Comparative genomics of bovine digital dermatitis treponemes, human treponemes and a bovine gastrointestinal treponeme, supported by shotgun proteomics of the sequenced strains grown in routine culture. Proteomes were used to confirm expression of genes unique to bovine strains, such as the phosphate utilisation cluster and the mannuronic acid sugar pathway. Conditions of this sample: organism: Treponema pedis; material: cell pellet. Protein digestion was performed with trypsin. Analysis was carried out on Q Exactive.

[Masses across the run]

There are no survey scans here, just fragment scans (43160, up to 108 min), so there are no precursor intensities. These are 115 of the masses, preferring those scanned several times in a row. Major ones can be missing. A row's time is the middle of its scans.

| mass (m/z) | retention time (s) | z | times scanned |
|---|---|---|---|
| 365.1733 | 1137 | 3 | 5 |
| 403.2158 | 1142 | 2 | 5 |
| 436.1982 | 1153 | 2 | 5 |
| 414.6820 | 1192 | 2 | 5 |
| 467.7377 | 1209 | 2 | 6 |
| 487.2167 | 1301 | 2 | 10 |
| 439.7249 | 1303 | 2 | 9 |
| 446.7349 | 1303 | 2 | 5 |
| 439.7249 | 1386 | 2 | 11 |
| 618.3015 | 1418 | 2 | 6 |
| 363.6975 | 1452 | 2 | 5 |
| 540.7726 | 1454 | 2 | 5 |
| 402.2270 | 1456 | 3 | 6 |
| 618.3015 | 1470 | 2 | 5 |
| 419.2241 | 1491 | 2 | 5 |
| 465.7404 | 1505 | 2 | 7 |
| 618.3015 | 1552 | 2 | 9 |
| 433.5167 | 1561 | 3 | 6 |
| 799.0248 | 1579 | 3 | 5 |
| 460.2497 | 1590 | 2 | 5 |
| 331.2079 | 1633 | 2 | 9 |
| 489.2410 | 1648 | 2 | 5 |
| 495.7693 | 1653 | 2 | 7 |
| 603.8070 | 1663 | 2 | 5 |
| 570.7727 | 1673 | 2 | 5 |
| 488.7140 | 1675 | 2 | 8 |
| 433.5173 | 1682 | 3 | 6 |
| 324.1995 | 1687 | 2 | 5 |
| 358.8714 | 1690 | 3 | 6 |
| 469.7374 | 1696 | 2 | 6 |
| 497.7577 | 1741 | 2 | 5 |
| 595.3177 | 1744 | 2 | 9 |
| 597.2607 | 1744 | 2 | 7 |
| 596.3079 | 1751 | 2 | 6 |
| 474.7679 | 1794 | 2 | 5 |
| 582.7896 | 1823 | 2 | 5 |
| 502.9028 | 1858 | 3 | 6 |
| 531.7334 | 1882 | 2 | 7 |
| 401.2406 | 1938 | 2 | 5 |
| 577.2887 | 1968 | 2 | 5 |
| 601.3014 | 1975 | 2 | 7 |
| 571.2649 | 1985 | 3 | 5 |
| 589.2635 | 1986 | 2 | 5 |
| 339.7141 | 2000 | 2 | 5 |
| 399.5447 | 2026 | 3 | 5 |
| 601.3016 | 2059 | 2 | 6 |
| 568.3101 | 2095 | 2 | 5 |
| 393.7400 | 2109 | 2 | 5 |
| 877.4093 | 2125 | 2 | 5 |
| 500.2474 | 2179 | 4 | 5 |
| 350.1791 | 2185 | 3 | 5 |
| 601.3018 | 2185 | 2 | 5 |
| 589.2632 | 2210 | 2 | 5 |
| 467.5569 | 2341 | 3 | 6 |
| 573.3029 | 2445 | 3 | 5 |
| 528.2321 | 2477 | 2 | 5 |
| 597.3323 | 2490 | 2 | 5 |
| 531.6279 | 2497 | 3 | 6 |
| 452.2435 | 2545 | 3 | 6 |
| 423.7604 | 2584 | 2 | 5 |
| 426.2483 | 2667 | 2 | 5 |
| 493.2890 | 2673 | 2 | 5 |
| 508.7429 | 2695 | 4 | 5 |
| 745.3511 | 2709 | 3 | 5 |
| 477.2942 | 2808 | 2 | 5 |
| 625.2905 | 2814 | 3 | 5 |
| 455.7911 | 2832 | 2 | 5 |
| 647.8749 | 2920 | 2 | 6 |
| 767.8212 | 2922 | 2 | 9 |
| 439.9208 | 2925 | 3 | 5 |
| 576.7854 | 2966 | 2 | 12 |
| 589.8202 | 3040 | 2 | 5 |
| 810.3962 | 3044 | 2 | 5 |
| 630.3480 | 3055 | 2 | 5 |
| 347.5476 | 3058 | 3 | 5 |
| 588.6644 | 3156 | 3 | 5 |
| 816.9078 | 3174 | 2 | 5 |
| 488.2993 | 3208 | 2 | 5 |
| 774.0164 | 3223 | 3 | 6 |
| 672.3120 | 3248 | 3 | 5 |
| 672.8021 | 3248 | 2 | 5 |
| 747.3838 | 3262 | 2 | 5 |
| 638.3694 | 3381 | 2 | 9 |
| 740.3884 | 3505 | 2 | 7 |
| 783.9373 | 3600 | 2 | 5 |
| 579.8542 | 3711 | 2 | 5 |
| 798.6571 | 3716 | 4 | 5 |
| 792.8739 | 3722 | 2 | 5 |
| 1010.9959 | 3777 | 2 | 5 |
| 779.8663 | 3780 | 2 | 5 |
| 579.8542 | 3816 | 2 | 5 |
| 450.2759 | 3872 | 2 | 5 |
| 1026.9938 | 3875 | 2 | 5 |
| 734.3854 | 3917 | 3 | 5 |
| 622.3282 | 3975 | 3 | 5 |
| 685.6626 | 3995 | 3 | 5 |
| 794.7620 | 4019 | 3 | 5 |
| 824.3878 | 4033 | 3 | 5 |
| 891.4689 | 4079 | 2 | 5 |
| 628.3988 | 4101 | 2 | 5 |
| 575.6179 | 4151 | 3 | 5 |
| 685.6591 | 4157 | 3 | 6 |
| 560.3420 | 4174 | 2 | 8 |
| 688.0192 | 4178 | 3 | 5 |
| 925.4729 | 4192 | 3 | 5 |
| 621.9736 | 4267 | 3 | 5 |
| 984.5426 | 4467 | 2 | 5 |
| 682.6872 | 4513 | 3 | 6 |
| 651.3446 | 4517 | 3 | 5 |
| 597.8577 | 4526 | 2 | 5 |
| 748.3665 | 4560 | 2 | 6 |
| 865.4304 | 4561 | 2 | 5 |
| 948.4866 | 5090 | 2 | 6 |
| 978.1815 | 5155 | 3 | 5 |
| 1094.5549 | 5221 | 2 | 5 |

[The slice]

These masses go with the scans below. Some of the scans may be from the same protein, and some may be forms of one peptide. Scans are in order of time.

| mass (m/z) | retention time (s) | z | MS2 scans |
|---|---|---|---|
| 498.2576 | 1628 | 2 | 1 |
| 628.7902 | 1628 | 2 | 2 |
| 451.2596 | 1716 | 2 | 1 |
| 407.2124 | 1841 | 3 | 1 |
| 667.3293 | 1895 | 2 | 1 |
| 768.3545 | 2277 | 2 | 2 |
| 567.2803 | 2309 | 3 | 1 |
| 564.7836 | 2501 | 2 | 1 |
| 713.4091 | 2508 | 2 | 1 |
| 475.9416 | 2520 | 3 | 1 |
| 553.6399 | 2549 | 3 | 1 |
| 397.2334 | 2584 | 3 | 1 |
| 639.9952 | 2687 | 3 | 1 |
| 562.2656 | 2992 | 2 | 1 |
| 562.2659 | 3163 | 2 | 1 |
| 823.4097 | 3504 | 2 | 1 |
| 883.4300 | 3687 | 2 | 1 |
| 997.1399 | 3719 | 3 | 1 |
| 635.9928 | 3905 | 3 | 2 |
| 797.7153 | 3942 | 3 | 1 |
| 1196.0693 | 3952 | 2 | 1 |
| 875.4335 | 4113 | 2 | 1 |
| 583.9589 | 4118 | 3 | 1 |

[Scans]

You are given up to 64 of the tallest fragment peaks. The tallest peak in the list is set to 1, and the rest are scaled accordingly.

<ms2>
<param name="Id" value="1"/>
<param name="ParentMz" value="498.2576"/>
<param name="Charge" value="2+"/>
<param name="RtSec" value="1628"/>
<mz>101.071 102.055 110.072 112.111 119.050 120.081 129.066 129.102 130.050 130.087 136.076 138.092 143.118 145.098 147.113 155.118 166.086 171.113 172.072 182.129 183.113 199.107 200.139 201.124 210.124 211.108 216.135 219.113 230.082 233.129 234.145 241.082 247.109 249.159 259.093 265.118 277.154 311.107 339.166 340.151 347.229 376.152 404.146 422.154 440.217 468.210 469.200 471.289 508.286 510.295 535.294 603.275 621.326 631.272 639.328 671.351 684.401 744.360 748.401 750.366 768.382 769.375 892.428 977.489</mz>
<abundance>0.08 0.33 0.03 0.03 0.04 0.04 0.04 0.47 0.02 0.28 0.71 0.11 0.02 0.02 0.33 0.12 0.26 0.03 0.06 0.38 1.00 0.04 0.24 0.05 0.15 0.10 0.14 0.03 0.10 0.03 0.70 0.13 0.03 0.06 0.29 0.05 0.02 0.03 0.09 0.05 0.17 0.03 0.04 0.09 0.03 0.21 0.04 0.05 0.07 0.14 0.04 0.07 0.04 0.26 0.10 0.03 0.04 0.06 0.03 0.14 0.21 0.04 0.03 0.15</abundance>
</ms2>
Fragment annotation: 147.113 is y1; 234.145 is y2; 347.229 is y3; 510.295 is y4; 639.328 is y5; 768.382 is y6; 129.102 is y1-H2O; 130.087 is y1-NH3; 216.135 is y2-H2O; 621.326 is y5-H2O; 750.366 is y6-H2O; 210.124 is b2-H2O; 211.108 is b2-NH3; 339.166 is b3-H2O; 340.151 is b3-NH3; 468.210 is b4-H2O; 469.200 is b4-NH3; 631.272 is b5-H2O; 744.360 is b6-H2O; 101.071 is a1; 200.139 is a2; 183.113 is int(LS-H2O); 201.124 is int(LS); 241.082 is int(EE-H2O); 249.159 is int(YL-CO); 259.093 is int(EE); 277.154 is int(YL); 404.146 is int(EEY-H2O); 422.154 is int(EEY); 102.055 is imm. E; 136.076 is imm. Y
Assignment: QVEEYLSK (99%)

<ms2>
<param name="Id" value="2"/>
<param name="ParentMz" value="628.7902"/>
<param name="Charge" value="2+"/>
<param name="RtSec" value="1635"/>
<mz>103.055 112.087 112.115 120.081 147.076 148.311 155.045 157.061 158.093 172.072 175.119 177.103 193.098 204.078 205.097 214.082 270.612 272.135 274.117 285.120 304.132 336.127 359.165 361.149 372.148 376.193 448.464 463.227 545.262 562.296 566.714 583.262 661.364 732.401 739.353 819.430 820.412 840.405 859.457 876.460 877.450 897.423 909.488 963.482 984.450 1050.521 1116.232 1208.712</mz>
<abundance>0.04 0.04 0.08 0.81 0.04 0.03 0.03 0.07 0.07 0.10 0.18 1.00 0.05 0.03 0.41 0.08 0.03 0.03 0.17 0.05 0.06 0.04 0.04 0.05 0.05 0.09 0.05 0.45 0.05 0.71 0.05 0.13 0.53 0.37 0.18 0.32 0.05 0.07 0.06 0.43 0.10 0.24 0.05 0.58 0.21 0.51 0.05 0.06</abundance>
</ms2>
Fragment annotation: 175.119 is y1; 583.262 is y4; 739.353 is y6; 840.405 is y7; 897.423 is y8; 984.450 is y9; 172.072 is b2; 158.093 is y1-NH3; 155.045 is b2-NH3; 112.087 is imm. R-NH3; 120.081 is imm. F
Assignment: GNTSGTGVC[+57.0215]FTR (99%)

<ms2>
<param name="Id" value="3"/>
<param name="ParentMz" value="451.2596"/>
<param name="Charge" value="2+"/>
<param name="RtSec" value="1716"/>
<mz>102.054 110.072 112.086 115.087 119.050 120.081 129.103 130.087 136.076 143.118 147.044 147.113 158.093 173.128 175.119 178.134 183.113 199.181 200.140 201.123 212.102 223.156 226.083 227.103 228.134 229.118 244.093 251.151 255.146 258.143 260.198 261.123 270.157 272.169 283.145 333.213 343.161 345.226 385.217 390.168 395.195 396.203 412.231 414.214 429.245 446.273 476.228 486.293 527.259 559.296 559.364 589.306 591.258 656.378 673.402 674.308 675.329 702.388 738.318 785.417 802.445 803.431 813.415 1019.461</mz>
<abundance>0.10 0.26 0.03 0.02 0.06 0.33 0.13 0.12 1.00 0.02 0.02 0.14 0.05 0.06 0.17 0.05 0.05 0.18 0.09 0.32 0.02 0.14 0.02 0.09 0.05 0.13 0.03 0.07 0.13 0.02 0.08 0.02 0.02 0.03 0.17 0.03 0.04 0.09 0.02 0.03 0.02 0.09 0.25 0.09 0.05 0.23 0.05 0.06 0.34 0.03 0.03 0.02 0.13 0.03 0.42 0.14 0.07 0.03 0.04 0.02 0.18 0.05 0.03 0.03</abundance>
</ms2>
Fragment annotation: 175.119 is y1; 345.226 is y3; 446.273 is y4; 559.364 is y5; 673.402 is y6; 802.445 is y7; 229.118 is b2; 343.161 is b3; 158.093 is y1-NH3; 429.245 is y4-NH3; 656.378 is y6-NH3; 785.417 is y7-NH3; 201.123 is a2; 102.054 is imm. E; 112.086 is imm. R-NH3
Assignment: VENITGIR (99%)

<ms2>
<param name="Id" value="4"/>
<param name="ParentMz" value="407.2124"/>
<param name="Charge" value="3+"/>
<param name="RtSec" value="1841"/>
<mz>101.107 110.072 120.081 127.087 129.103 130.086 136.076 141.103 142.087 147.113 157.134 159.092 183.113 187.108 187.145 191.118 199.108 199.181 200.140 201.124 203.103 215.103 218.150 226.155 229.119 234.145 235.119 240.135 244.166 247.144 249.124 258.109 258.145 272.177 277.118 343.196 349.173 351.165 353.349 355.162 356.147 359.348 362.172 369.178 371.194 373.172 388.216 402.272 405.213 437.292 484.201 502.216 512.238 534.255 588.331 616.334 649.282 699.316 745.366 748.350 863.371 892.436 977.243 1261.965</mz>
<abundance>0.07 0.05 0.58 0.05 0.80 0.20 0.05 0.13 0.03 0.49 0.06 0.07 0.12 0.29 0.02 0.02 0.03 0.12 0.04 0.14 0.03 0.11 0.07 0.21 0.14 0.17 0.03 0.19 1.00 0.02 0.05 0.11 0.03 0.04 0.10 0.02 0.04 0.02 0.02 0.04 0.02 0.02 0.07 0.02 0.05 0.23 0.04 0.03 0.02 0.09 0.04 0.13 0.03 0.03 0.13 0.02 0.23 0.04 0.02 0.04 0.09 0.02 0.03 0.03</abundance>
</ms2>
Fragment annotation: 147.113 is y1; 244.166 is y2; 616.334 is y5; 745.366 is y6; 892.436 is y7; 229.119 is b2; 129.103 is y1-H2O; 130.086 is y1-NH3; 226.155 is y2-H2O; 201.124 is a2; 355.162 is int(KED-H2O); 362.172 is int(DVF); 373.172 is int(KED); 405.213 is int(FEK); 502.216 is int(EKED); 534.255 is int(FEKE); 101.107 is imm. K; 120.081 is imm. F
Assignment: LDVFEKEDPK (99%)

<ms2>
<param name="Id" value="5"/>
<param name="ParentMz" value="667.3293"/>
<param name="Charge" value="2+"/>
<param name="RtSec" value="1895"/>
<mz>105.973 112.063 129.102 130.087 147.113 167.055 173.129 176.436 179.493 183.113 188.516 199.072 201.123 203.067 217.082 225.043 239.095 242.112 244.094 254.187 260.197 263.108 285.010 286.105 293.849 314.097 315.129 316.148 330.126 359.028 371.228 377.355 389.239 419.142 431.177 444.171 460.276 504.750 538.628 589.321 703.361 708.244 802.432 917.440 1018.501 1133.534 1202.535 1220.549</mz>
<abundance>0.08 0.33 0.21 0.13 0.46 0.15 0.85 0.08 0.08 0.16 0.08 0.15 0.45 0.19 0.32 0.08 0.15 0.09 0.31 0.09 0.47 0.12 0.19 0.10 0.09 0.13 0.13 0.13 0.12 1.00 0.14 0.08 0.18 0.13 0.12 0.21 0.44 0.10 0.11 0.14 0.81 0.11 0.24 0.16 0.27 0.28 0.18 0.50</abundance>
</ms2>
Fragment annotation: 147.113 is y1; 260.197 is y2; 389.239 is y3; 460.276 is y4; 589.321 is y5; 703.361 is y6; 802.432 is y7; 1018.501 is y9; 1133.534 is y10; 1220.549 is y11; 201.123 is b2; 316.148 is b3; 129.102 is y1-H2O; 130.087 is y1-NH3; 371.228 is y3-H2O; 183.113 is b2-H2O; 173.129 is a2; 199.072 is int(DT-H2O); 203.067 is int(SD); 217.082 is int(DT); 244.094 is int(NE); 315.129 is int(NEA); 419.142 is int(SDTD); 431.177 is int(DTDV); 444.171 is int(NEAE)
Assignment: ISDTDVNEAELK (99%)

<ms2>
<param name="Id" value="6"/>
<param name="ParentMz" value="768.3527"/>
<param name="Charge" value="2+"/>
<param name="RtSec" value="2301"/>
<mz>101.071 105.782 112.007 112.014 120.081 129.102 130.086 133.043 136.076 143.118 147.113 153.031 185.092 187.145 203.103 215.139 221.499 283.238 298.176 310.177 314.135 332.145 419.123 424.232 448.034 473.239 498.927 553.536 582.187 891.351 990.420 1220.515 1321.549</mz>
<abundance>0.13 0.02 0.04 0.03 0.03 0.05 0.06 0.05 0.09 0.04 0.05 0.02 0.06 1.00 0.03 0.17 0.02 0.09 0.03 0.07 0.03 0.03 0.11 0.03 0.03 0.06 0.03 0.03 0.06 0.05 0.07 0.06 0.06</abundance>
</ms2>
Fragment annotation: 147.113 is y1; 310.177 is y2; 473.239 is y3; 891.351 is y6; 990.420 is y7; 1220.515 is y9; 215.139 is b2; 129.102 is y1-H2O; 130.086 is y1-NH3; 298.176 is b3-H2O; 187.145 is a2; 185.092 is int(TT-H2O); 203.103 is int(TT); 314.135 is int(TTE-H2O); 332.145 is int(TTE); 419.123 is int(C[+57.0215]EE); 582.187 is int(C[+57.0215]EEY); 133.043 is imm. C(cam); 136.076 is imm. Y
Assignment: TITTEVC[+57.0215]EEYYK (99%)

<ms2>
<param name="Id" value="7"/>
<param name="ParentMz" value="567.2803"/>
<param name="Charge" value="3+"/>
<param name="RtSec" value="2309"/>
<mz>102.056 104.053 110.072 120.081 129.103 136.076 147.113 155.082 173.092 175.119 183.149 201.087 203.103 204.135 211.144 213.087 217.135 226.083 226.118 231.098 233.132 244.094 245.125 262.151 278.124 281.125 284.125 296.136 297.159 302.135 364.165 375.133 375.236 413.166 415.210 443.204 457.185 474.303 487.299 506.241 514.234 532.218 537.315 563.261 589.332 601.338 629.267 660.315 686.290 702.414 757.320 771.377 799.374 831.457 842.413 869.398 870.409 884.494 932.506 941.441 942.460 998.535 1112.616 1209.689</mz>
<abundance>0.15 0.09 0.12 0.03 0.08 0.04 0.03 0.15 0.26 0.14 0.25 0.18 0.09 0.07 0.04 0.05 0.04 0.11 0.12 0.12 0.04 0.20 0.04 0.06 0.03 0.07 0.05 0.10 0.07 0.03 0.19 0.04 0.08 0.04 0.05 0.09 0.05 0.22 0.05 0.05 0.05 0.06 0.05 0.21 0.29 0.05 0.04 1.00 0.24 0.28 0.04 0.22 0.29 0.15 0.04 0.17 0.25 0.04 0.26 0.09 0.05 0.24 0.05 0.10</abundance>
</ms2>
Fragment annotation: 147.113 is y1; 204.135 is y2; 364.165 is y3; 506.241 is y5; 563.261 is y6; 660.315 is y7; 771.377 is y16++; 296.136 is b3; 443.204 is b4; 514.234 is b5; 629.267 is b6; 686.290 is b7; 799.374 is b8; 870.409 is b9; 941.441 is b10; 129.103 is y1-H2O; 278.124 is b3-H2O; 415.210 is a4; 842.413 is a9; 226.118 is int(PGA); 244.094 is int(ADG); 457.185 is int(PGAAC[+57.0215]); 110.072 is imm. H; 120.081 is imm. F
Assignment: ASHFADGIAAVPGAAC[+57.0215]GK (99%)
Another precursor seems to contribute: AETEIDVLSR/2 at m/z 566.80, with 175.119 is y1; 201.087 is b2; 262.151 is y2; 302.135 is b3; 375.236 is y3; 474.303 is y4; 589.332 is y5; 702.414 is y6; 831.457 is y7; 932.506 is y8

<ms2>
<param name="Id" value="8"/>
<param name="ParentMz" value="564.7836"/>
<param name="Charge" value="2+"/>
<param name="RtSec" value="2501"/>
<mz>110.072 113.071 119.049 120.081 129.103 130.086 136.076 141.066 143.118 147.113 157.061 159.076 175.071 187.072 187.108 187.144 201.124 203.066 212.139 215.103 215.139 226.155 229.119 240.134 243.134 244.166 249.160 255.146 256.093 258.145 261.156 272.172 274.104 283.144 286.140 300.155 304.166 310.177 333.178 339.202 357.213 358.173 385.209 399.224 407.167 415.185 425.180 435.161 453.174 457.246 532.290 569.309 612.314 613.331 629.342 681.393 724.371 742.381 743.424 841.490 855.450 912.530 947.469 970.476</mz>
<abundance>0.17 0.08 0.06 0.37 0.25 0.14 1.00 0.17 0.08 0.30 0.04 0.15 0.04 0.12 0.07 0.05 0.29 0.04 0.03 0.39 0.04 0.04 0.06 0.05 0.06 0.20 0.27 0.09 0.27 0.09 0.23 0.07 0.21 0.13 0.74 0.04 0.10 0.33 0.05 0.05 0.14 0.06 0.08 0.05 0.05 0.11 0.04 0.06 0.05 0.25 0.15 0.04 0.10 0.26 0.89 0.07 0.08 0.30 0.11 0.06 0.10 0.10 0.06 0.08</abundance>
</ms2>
Fragment annotation: 147.113 is y1; 310.177 is y2; 457.246 is y3; 613.331 is y5; 742.381 is y6; 970.476 is y8; 159.076 is b2; 274.104 is b3; 129.103 is y1-H2O; 130.086 is y1-NH3; 724.371 is y6-H2O; 141.066 is b2-H2O; 256.093 is b3-H2O; 286.140 is int(EGV); 300.155 is int(IEG); 304.166 is int(GVF); 399.224 is int(IEGV); 415.185 is int(DIEG); 120.081 is imm. F; 136.076 is imm. Y
Assignment: ASDIEGVFYK (99%)

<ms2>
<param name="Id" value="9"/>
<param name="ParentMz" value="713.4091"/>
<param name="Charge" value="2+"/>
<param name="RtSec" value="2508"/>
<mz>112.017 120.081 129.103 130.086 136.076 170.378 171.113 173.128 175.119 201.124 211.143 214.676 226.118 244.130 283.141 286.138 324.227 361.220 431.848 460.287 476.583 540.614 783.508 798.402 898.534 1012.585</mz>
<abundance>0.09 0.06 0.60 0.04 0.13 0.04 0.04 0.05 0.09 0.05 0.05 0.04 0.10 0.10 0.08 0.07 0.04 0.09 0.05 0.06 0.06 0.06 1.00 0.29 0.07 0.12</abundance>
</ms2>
Fragment annotation: 175.119 is y1; 361.220 is y3; 460.287 is y4; 783.508 is y7; 898.534 is y8; 1012.585 is y9; 171.113 is b2; 286.138 is b3; 211.143 is int(PL); 244.130 is int(DK); 324.227 is int(PLL)
Assignment: LGDKNDPLLVSVR (99%)

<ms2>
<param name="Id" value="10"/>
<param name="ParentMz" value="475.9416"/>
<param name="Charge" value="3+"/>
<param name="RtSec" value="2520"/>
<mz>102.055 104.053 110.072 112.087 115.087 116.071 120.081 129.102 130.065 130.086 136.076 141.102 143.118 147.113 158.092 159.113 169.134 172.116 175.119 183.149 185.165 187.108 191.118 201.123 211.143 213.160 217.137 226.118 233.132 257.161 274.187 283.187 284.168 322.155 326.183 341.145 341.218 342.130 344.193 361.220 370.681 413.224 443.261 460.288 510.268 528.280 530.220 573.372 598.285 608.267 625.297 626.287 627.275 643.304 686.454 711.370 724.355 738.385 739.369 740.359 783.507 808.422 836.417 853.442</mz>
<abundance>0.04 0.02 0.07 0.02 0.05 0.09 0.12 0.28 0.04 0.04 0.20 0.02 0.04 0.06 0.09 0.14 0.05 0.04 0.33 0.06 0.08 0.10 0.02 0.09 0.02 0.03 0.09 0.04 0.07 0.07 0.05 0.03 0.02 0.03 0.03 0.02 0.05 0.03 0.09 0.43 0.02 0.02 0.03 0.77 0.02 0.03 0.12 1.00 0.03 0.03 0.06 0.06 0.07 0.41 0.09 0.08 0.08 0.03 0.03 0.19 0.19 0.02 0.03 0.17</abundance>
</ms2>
The same neutral mass as scan 9, in a different charge state and at about the same time. Shared peaks include scan 9's y1, y3, y4 and y7.
Fragment annotation: 175.119 is y1; 274.187 is y2; 361.220 is y3; 460.288 is y4; 573.372 is y5; 686.454 is y6; 783.507 is y7; 528.280 is b5; 643.304 is b6; 322.155 is b6++; 740.359 is b7; 370.681 is b7++; 853.442 is b8; 158.092 is y1-NH3; 257.161 is y2-NH3; 344.193 is y3-NH3; 443.261 is y4-NH3; 510.268 is b5-H2O; 625.297 is b6-H2O; 836.417 is b8-NH3; 143.118 is a2; 159.113 is int(VS-CO); 183.149 is int(PL-CO); 185.165 is int(LV-CO); 187.108 is int(VS); 211.143 is int(PL); 213.160 is int(LV); 112.087 is imm. R-NH3
Assignment: LGDKNDPLLVSVR (99%)

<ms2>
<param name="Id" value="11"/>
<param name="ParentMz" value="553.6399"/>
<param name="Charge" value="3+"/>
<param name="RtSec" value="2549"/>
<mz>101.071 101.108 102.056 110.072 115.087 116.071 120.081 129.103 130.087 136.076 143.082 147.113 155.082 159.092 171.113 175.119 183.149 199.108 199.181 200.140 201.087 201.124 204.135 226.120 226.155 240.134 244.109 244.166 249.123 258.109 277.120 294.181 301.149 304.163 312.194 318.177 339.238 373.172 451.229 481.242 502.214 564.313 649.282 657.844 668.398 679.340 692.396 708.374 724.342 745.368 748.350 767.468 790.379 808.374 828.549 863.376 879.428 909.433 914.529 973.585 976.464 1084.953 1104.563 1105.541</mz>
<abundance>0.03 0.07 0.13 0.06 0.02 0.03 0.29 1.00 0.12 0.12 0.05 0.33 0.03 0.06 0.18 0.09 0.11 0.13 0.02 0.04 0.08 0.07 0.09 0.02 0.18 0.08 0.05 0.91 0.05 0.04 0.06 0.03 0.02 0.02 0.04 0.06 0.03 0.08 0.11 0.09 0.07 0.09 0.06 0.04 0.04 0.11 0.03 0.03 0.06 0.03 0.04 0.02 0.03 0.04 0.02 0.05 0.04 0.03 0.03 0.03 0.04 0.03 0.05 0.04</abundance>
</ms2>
Compared with scan 4, the neutral mass is about 439.28 Da heavier. The peaks in common include that scan's y1, y2 and y6. Moved by the same mass: scan 4's b2 to 668.398 (b6 here).
Fragment annotation: 147.113 is y1; 244.166 is y2; 745.368 is y6; 199.108 is b2; 312.194 is b3; 668.398 is b6; 767.468 is b7; 914.529 is b8; 708.374 is b12++; 129.103 is y1-H2O; 130.087 is y1-NH3; 226.155 is y2-H2O; 294.181 is b3-H2O; 171.113 is a2; 339.238 is int(PIK); 373.172 is int(KED); 502.214 is int(EKED); 101.108 is imm. K; 102.056 is imm. E; 120.081 is imm. F
Assignment: TPIKLDVFEKEDPK (99%)
Another precursor seems to contribute: AKFEQM[+15.9949]TEDLFER/3 at m/z 553.93, with 175.119 is y1; 200.140 is b2; 304.163 is y2; 451.229 is y3; 564.313 is y4; 679.340 is y5; 909.433 is y7

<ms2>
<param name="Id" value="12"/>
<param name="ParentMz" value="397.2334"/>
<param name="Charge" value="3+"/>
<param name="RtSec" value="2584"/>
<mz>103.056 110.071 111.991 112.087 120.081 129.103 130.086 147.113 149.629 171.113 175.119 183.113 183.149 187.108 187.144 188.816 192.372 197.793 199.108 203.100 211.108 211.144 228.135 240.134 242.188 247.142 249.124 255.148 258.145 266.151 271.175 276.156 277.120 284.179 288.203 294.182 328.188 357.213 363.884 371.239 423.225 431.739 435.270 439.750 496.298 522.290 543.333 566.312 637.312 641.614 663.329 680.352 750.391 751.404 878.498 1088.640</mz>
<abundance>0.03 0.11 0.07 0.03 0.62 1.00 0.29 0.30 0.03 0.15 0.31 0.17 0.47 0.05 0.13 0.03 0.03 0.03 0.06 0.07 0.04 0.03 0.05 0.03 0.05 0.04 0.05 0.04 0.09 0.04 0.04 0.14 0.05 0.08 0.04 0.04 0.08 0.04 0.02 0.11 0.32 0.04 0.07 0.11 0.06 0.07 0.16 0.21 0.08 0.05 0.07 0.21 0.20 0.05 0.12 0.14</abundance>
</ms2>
Compared with scan 11, this peptide measures about 469.22 Da lighter. Shared peaks include that scan's b2 and y1. Moved by the same mass: that scan's y6 to 276.156 (y2 here).
Fragment annotation: 147.113 is y1; 276.156 is y2; 423.225 is y3; 522.290 is y4; 637.312 is y5; 750.391 is y6; 878.498 is y7; 439.750 is y7++; 496.298 is y8++; 1088.640 is y9; 199.108 is b2; 129.103 is y1-H2O; 130.086 is y1-NH3; 258.145 is y2-H2O; 294.182 is b3-H2O; 171.113 is a2; 328.188 is int(LDV); 357.213 is int(KLD); 120.081 is imm. F
Assignment: TPIKLDVFEK (99%)

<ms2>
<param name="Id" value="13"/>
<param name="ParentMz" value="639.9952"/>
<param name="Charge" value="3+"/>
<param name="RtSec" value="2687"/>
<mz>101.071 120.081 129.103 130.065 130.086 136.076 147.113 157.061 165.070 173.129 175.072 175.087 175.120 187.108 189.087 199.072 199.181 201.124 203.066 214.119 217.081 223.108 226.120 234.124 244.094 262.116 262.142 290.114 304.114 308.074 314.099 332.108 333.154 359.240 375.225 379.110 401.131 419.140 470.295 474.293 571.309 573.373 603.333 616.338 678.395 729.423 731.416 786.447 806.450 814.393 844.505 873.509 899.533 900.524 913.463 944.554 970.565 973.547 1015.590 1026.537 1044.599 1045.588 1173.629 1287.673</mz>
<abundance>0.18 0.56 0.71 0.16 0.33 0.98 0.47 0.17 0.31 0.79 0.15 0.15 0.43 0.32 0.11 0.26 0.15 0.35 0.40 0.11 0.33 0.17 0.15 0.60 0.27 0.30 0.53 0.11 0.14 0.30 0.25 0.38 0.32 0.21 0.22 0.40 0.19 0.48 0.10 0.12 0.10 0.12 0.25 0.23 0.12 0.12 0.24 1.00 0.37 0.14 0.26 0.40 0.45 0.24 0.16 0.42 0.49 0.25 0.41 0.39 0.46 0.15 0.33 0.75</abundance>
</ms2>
Against scan 5, this peptide measures about 584.32 Da heavier. Recurring here: that scan's b2 and y1. Moved by the same mass: that scan's y2 to 844.505 (y7 here), y3 to 973.547 (y8 here), y4 to 1044.599 (y9 here), y5 to 1173.629 (y10 here), y6 to 1287.673 (y11 here).
Fragment annotation: 147.113 is y1; 262.142 is y2; 375.225 is y3; 474.293 is y4; 603.333 is y5; 731.416 is y6; 844.505 is y7; 973.547 is y8; 1044.599 is y9; 1173.629 is y10; 1287.673 is y11; 201.124 is b2; 129.103 is y1-H2O; 130.086 is y1-NH3; 173.129 is a2; 304.114 is int(SDT); 314.099 is int(DTD-H2O); 332.108 is int(DTD); 419.140 is int(SDTD); 470.295 is int(LKEV)
Assignment: ISDTDVNEAELKEVIDK (99%)

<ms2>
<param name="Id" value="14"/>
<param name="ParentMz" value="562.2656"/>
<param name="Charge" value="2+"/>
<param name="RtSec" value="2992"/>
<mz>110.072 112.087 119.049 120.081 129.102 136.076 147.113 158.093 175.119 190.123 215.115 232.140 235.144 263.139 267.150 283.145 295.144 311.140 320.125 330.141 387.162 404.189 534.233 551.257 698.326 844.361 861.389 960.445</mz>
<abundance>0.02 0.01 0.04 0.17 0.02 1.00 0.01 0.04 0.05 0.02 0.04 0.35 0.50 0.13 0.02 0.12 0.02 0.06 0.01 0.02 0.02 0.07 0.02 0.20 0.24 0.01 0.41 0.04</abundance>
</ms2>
Fragment annotation: 175.119 is y1; 232.140 is y2; 404.189 is y4; 551.257 is y5; 698.326 is y6; 861.389 is y7; 263.139 is b2; 158.093 is y1-NH3; 215.115 is y2-NH3; 330.141 is y3-NH3; 387.162 is y4-NH3; 534.233 is y5-NH3; 844.361 is y7-NH3; 235.144 is a2; 267.150 is int(FF-CO); 283.145 is int(YF-CO); 295.144 is int(FF); 311.140 is int(YF); 320.125 is int(FGD); 112.087 is imm. R-NH3; 120.081 is imm. F; 136.076 is imm. Y
Assignment: YVYFFGDGR (99%)

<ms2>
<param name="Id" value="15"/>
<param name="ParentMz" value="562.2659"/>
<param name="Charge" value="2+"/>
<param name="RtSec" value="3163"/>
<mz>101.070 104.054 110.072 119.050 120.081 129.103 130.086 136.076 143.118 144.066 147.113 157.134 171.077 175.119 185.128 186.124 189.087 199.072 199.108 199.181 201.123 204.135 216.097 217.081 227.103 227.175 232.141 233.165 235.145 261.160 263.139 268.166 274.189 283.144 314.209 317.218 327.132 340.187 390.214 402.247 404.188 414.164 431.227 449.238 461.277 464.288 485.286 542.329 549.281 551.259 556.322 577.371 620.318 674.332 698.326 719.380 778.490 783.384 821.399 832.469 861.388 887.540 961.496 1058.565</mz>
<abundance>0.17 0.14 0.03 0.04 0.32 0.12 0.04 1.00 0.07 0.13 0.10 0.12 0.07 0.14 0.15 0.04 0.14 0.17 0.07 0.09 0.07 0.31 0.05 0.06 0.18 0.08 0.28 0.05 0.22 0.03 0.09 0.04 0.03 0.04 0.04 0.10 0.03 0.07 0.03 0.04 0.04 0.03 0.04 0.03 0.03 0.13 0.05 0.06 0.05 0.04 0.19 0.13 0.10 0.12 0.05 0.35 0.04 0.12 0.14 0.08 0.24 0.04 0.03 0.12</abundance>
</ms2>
Same precursor as scan 14, but 3 min later. Shared peaks include scan 14's b2, y1, y2, y4, y5, y6 and y7.
Fragment annotation: 175.119 is y1; 232.141 is y2; 404.188 is y4; 551.259 is y5; 698.326 is y6; 861.388 is y7; 263.139 is b2; 235.145 is a2; 120.081 is imm. F; 136.076 is imm. Y
Assignment: YVYFFGDGR (99%)

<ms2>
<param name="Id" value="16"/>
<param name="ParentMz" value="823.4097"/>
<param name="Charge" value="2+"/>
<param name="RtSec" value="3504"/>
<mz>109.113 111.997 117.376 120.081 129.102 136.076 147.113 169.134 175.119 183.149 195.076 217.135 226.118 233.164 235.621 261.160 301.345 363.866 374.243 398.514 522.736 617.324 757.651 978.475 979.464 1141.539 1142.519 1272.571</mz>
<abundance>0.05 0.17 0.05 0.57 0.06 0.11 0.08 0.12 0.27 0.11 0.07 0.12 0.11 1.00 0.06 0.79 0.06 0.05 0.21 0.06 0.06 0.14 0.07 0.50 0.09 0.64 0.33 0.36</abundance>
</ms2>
Fragment annotation: 175.119 is y1; 978.475 is y9; 1141.539 is y10; 1272.571 is y11; 261.160 is b2; 374.243 is b3; 233.164 is a2; 120.081 is imm. F; 136.076 is imm. Y
Assignment: FILMYGSTAMNIER (90%)

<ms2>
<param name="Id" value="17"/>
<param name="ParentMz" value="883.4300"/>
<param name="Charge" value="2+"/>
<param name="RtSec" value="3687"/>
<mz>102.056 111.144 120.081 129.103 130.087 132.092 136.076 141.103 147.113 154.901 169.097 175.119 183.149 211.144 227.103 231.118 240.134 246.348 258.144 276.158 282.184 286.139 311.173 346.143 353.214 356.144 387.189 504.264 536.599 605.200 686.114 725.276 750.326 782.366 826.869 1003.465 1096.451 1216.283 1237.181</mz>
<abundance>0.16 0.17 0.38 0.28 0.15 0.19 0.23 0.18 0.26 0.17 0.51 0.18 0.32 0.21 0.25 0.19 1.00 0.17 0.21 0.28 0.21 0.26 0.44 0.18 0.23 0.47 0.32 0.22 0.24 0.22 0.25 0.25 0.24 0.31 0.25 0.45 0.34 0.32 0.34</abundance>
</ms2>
Fragment annotation: 147.113 is y1; 276.158 is y2; 504.264 is y4; 750.326 is y6; 211.144 is b2; 282.184 is b3; 353.214 is b4; 129.103 is y1-H2O; 130.087 is y1-NH3; 258.144 is y2-H2O; 387.189 is y3-H2O; 183.149 is a2; 240.134 is int(PAA); 286.139 is int(AVD); 311.173 is int(PAAA); 346.143 is int(VDM); 102.056 is imm. E; 120.081 is imm. F
Assignment: LPAAAFQM[+15.9949]AVDMVEEK (90%)

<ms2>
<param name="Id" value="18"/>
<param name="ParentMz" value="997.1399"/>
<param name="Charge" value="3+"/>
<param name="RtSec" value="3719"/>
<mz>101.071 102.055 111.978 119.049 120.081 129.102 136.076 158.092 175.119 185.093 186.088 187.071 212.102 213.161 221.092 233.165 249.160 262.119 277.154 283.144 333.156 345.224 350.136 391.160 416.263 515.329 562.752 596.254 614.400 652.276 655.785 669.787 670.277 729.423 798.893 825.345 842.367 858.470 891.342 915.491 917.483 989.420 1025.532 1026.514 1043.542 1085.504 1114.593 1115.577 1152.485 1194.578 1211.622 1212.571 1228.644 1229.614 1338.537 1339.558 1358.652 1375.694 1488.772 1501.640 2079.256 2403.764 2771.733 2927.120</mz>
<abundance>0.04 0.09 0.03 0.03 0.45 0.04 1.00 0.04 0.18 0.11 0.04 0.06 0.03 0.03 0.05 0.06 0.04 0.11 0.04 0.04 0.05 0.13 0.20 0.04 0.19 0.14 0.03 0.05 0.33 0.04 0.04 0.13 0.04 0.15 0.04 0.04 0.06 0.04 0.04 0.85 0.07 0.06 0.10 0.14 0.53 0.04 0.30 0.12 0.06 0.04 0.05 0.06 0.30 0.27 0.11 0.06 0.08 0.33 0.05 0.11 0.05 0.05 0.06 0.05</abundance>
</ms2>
Fragment annotation: 175.119 is y1; 345.224 is y3; 416.263 is y4; 515.329 is y5; 614.400 is y6; 729.423 is y7; 858.470 is y8; 915.491 is y9; 1043.542 is y10; 1114.593 is y11; 1228.644 is y12; 1375.694 is y13; 1488.772 is y14; 842.367 is b8; 989.420 is b9; 1152.485 is b10; 1338.537 is b12; 669.787 is b12++; 1501.640 is b13; 158.092 is y1-NH3; 1025.532 is y10-H2O; 1026.514 is y10-NH3; 1211.622 is y12-NH3; 1358.652 is y13-NH3; 825.345 is b8-NH3; 596.254 is b11-H2O++; 185.093 is a2; 186.088 is int(NA); 187.071 is int(GE); 212.102 is int(PN); 221.092 is int(YG); 249.160 is int(YL-CO); 262.119 is int(FN); 277.154 is int(YL); 333.156 is int(FNA); 350.136 is int(YGE); 391.160 is int(NEF); 101.071 is imm. Q; 102.055 is imm. E; 120.081 is imm. F; 136.076 is imm. Y
Assignment: DPNSGKNEFYGEYLFNAQGEDVVAGIR (99%)

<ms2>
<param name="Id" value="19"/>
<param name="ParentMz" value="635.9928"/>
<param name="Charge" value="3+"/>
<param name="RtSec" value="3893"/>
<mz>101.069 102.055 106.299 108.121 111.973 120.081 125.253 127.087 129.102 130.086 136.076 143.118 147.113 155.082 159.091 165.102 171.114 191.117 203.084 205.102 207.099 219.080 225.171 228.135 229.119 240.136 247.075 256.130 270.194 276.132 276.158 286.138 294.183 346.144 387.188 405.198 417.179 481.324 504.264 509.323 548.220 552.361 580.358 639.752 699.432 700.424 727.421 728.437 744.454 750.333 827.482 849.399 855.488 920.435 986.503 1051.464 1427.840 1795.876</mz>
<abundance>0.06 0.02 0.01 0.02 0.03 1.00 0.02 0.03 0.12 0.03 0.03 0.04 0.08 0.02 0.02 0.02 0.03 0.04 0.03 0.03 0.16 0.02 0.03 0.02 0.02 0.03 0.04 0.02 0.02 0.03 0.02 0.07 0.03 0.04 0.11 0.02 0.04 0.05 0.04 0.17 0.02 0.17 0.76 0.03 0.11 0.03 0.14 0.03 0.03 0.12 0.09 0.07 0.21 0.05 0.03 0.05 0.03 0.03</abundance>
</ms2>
Relative to scan 17, this peptide measures about 140.11 Da heavier. Recurring here: that scan's y1, y2, y4 and y6.
Fragment annotation: 147.113 is y1; 276.158 is y2; 405.198 is y3; 504.264 is y4; 750.333 is y6; 849.399 is y7; 920.435 is y8; 1051.464 is y9; 270.194 is b2; 509.323 is b5; 580.358 is b6; 727.421 is b7; 855.488 is b8; 129.102 is y1-H2O; 130.086 is y1-NH3; 387.188 is y3-H2O; 127.087 is b2-NH3++; 481.324 is a5; 552.361 is a6; 699.432 is a7; 143.118 is int(AV-CO); 171.114 is int(AV); 203.084 is int(MA); 219.080 is int(DM-CO); 229.119 is int(VE); 240.136 is int(PAA); 247.075 is int(DM); 286.138 is int(AVD); 346.144 is int(VDM); 417.179 is int(MAVD); 102.055 is imm. E; 120.081 is imm. F
Assignment: RLPAAAFQMAVDMVEEK (99%)

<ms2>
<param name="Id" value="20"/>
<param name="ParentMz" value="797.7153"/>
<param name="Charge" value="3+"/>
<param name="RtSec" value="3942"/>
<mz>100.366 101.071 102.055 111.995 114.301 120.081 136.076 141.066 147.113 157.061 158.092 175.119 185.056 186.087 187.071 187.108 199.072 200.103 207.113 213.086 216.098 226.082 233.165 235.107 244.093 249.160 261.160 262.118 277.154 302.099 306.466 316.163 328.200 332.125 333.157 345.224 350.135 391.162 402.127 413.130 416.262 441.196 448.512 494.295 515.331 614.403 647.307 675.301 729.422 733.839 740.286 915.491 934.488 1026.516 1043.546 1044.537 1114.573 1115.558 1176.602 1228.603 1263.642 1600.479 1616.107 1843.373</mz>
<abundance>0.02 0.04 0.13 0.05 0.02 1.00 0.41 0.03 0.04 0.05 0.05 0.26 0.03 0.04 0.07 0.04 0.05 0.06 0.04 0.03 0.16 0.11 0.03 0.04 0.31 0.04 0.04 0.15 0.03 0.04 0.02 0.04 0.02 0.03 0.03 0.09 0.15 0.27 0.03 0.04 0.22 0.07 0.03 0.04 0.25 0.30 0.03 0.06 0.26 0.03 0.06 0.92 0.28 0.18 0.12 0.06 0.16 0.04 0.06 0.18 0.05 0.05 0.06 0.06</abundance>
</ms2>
Relative to scan 18, the neutral mass is about 598.27 Da lighter. Recurring here: that scan's y3, y4, y5, y6, y7, y9, y10 and y11. Moved by the same mass: scan 18's b8 to 244.093 (b2 here).
Fragment annotation: 175.119 is y1; 345.224 is y3; 416.262 is y4; 515.331 is y5; 614.403 is y6; 729.422 is y7; 915.491 is y9; 1043.546 is y10; 1114.573 is y11; 244.093 is b2; 391.162 is b3; 740.286 is b6; 158.092 is y1-NH3; 328.200 is y3-NH3; 1026.516 is y10-NH3; 226.082 is b2-H2O; 216.098 is a2; 186.087 is int(NA); 187.071 is int(GE); 200.103 is int(AQ); 233.165 is int(LF-CO); 249.160 is int(YL-CO); 261.160 is int(LF); 262.118 is int(FN); 277.154 is int(YL); 302.099 is int(GED); 332.125 is int(YGE-H2O); 333.157 is int(FNA); 350.135 is int(YGE); 101.071 is imm. Q; 102.055 is imm. E; 120.081 is imm. F; 136.076 is imm. Y
Assignment: NEFYGEYLFNAQGEDVVAGIR (99%)

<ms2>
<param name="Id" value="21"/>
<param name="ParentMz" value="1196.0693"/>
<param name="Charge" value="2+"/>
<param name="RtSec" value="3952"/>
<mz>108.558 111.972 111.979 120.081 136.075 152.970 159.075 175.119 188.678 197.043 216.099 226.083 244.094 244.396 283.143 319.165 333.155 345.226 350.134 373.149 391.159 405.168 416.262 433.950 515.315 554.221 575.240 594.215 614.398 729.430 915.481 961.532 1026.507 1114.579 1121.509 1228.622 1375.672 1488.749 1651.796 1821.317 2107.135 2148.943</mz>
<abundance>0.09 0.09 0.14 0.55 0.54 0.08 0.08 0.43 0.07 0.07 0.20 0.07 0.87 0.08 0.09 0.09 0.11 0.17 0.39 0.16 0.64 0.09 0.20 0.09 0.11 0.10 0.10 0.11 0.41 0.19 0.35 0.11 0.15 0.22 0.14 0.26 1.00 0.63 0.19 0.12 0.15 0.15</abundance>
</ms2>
Same neutral mass as scan 20, in a different charge state and at about the same time. Shared peaks include that scan's b3, y1, y3, y4, y6, y7, y9 and y11.
Fragment annotation: 175.119 is y1; 345.226 is y3; 416.262 is y4; 614.398 is y6; 729.430 is y7; 915.481 is y9; 1114.579 is y11; 1228.622 is y12; 1375.672 is y13; 244.094 is b2; 391.159 is b3; 554.221 is b4; 1026.507 is y10-NH3; 226.083 is b2-H2O; 373.149 is b3-H2O; 594.215 is b5-NH3; 216.099 is a2; 333.155 is int(FNA); 350.134 is int(YGE); 120.081 is imm. F; 136.075 is imm. Y
Assignment: NEFYGEYLFNAQGEDVVAGIR (99%)

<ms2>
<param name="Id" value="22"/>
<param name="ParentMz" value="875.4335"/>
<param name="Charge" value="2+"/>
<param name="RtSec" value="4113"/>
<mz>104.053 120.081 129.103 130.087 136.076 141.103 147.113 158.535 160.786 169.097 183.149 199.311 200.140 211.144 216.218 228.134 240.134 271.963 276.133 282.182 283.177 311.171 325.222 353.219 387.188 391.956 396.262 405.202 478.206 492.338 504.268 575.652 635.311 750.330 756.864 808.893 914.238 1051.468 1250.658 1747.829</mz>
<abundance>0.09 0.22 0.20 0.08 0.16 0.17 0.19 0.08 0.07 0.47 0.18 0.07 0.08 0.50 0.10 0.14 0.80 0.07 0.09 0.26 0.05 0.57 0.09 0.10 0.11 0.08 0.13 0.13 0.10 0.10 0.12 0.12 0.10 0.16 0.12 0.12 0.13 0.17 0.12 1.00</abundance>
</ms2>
Relative to scan 17, the neutral mass is about 15.99 Da lighter. The peaks in common include that scan's b2, b3, b4, y1, y4 and y6.
Fragment annotation: 147.113 is y1; 405.202 is y3; 504.268 is y4; 635.311 is y5; 750.330 is y6; 211.144 is b2; 282.182 is b3; 353.219 is b4; 129.103 is y1-H2O; 130.087 is y1-NH3; 387.188 is y3-H2O; 183.149 is a2; 325.222 is a4; 240.134 is int(PAA); 311.171 is int(PAAA); 104.053 is imm. M; 120.081 is imm. F
Assignment: LPAAAFQMAVDMVEEK (99%)

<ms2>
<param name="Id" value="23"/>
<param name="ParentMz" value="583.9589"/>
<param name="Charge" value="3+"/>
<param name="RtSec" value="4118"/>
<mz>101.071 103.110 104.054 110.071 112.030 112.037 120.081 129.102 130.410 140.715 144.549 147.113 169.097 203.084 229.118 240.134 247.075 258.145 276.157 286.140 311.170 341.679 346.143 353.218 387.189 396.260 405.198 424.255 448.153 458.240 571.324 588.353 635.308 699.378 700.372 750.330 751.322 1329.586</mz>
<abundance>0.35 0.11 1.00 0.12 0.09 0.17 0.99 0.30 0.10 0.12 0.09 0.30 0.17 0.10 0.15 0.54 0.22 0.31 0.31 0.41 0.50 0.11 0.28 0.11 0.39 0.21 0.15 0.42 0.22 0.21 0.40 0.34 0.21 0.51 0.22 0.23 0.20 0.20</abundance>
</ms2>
Same neutral mass as scan 22, at another charge and at about the same time. Recurring here: scan 22's b4, y1, y3, y5 and y6.
Fragment annotation: 147.113 is y1; 276.157 is y2; 405.198 is y3; 635.308 is y5; 750.330 is y6; 353.218 is b4; 424.255 is b5; 571.324 is b6; 699.378 is b7; 129.102 is y1-H2O; 258.145 is y2-H2O; 387.189 is y3-H2O; 396.260 is a5; 169.097 is int(PA); 203.084 is int(MA); 229.118 is int(VE); 240.134 is int(PAA); 247.075 is int(DM); 286.140 is int(AVD); 311.170 is int(PAAA); 346.143 is int(VDM); 458.240 is int(PAAAF); 101.071 is imm. Q; 104.054 is imm. M; 120.081 is imm. F
Assignment: LPAAAFQMAVDMVEEK (99%)

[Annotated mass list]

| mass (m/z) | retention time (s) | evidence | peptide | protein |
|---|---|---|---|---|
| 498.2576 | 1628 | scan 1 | QVEEYLSK | ppdK |
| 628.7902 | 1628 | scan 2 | GNTSGTGVC[+57.0215]FTR | ppdK |
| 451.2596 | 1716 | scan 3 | VENITGIR | ppdK |
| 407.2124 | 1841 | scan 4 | LDVFEKEDPK | ppdK |
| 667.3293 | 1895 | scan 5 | ISDTDVNEAELK | ppdK |
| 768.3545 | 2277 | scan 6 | TITTEVC[+57.0215]EEYYK | ppdK |
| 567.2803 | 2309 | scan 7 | ASHFADGIAAVPGAAC[+57.0215]GK | ppdK |
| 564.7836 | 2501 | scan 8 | ASDIEGVFYK | ppdK |
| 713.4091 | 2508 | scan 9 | LGDKNDPLLVSVR | ppdK |
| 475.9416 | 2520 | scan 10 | LGDKNDPLLVSVR | ppdK |
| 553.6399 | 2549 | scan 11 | TPIKLDVFEKEDPK | ppdK |
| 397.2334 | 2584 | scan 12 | TPIKLDVFEK | ppdK |
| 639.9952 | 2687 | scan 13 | ISDTDVNEAELKEVIDK | ppdK |
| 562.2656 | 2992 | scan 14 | YVYFFGDGR | ppdK |
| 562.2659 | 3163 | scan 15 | YVYFFGDGR | ppdK |
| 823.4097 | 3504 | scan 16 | FILMYGSTAMNIER | ppdK |
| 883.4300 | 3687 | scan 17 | LPAAAFQM[+15.9949]AVDMVEEK | ppdK |
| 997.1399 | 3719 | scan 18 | DPNSGKNEFYGEYLFNAQGEDVVAGIR | ppdK |
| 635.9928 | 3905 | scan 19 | RLPAAAFQMAVDMVEEK | ppdK |
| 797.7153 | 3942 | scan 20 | NEFYGEYLFNAQGEDVVAGIR | ppdK |
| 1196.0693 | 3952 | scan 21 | NEFYGEYLFNAQGEDVVAGIR | ppdK |
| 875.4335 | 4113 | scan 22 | LPAAAFQMAVDMVEEK | ppdK |
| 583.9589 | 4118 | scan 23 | LPAAAFQMAVDMVEEK | ppdK |

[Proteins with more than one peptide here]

- Scans 1, 2, 3, 4, 5, 6, 7, 8, 9, 10, 11, 12, 13, 14, 15, 16, 17, 18, 19, 20, 21, 22 and 23: 18 peptides of Pyruvate, phosphate dikinase (ppdK, S6A7V9, Treponema pedis). These scans cover residues 6-14, 47-58, 70-77, 86-98, 142-155, 182-198, 241-248, 263-315, 356-372, 385-394 and 406-423 of its 939 residues.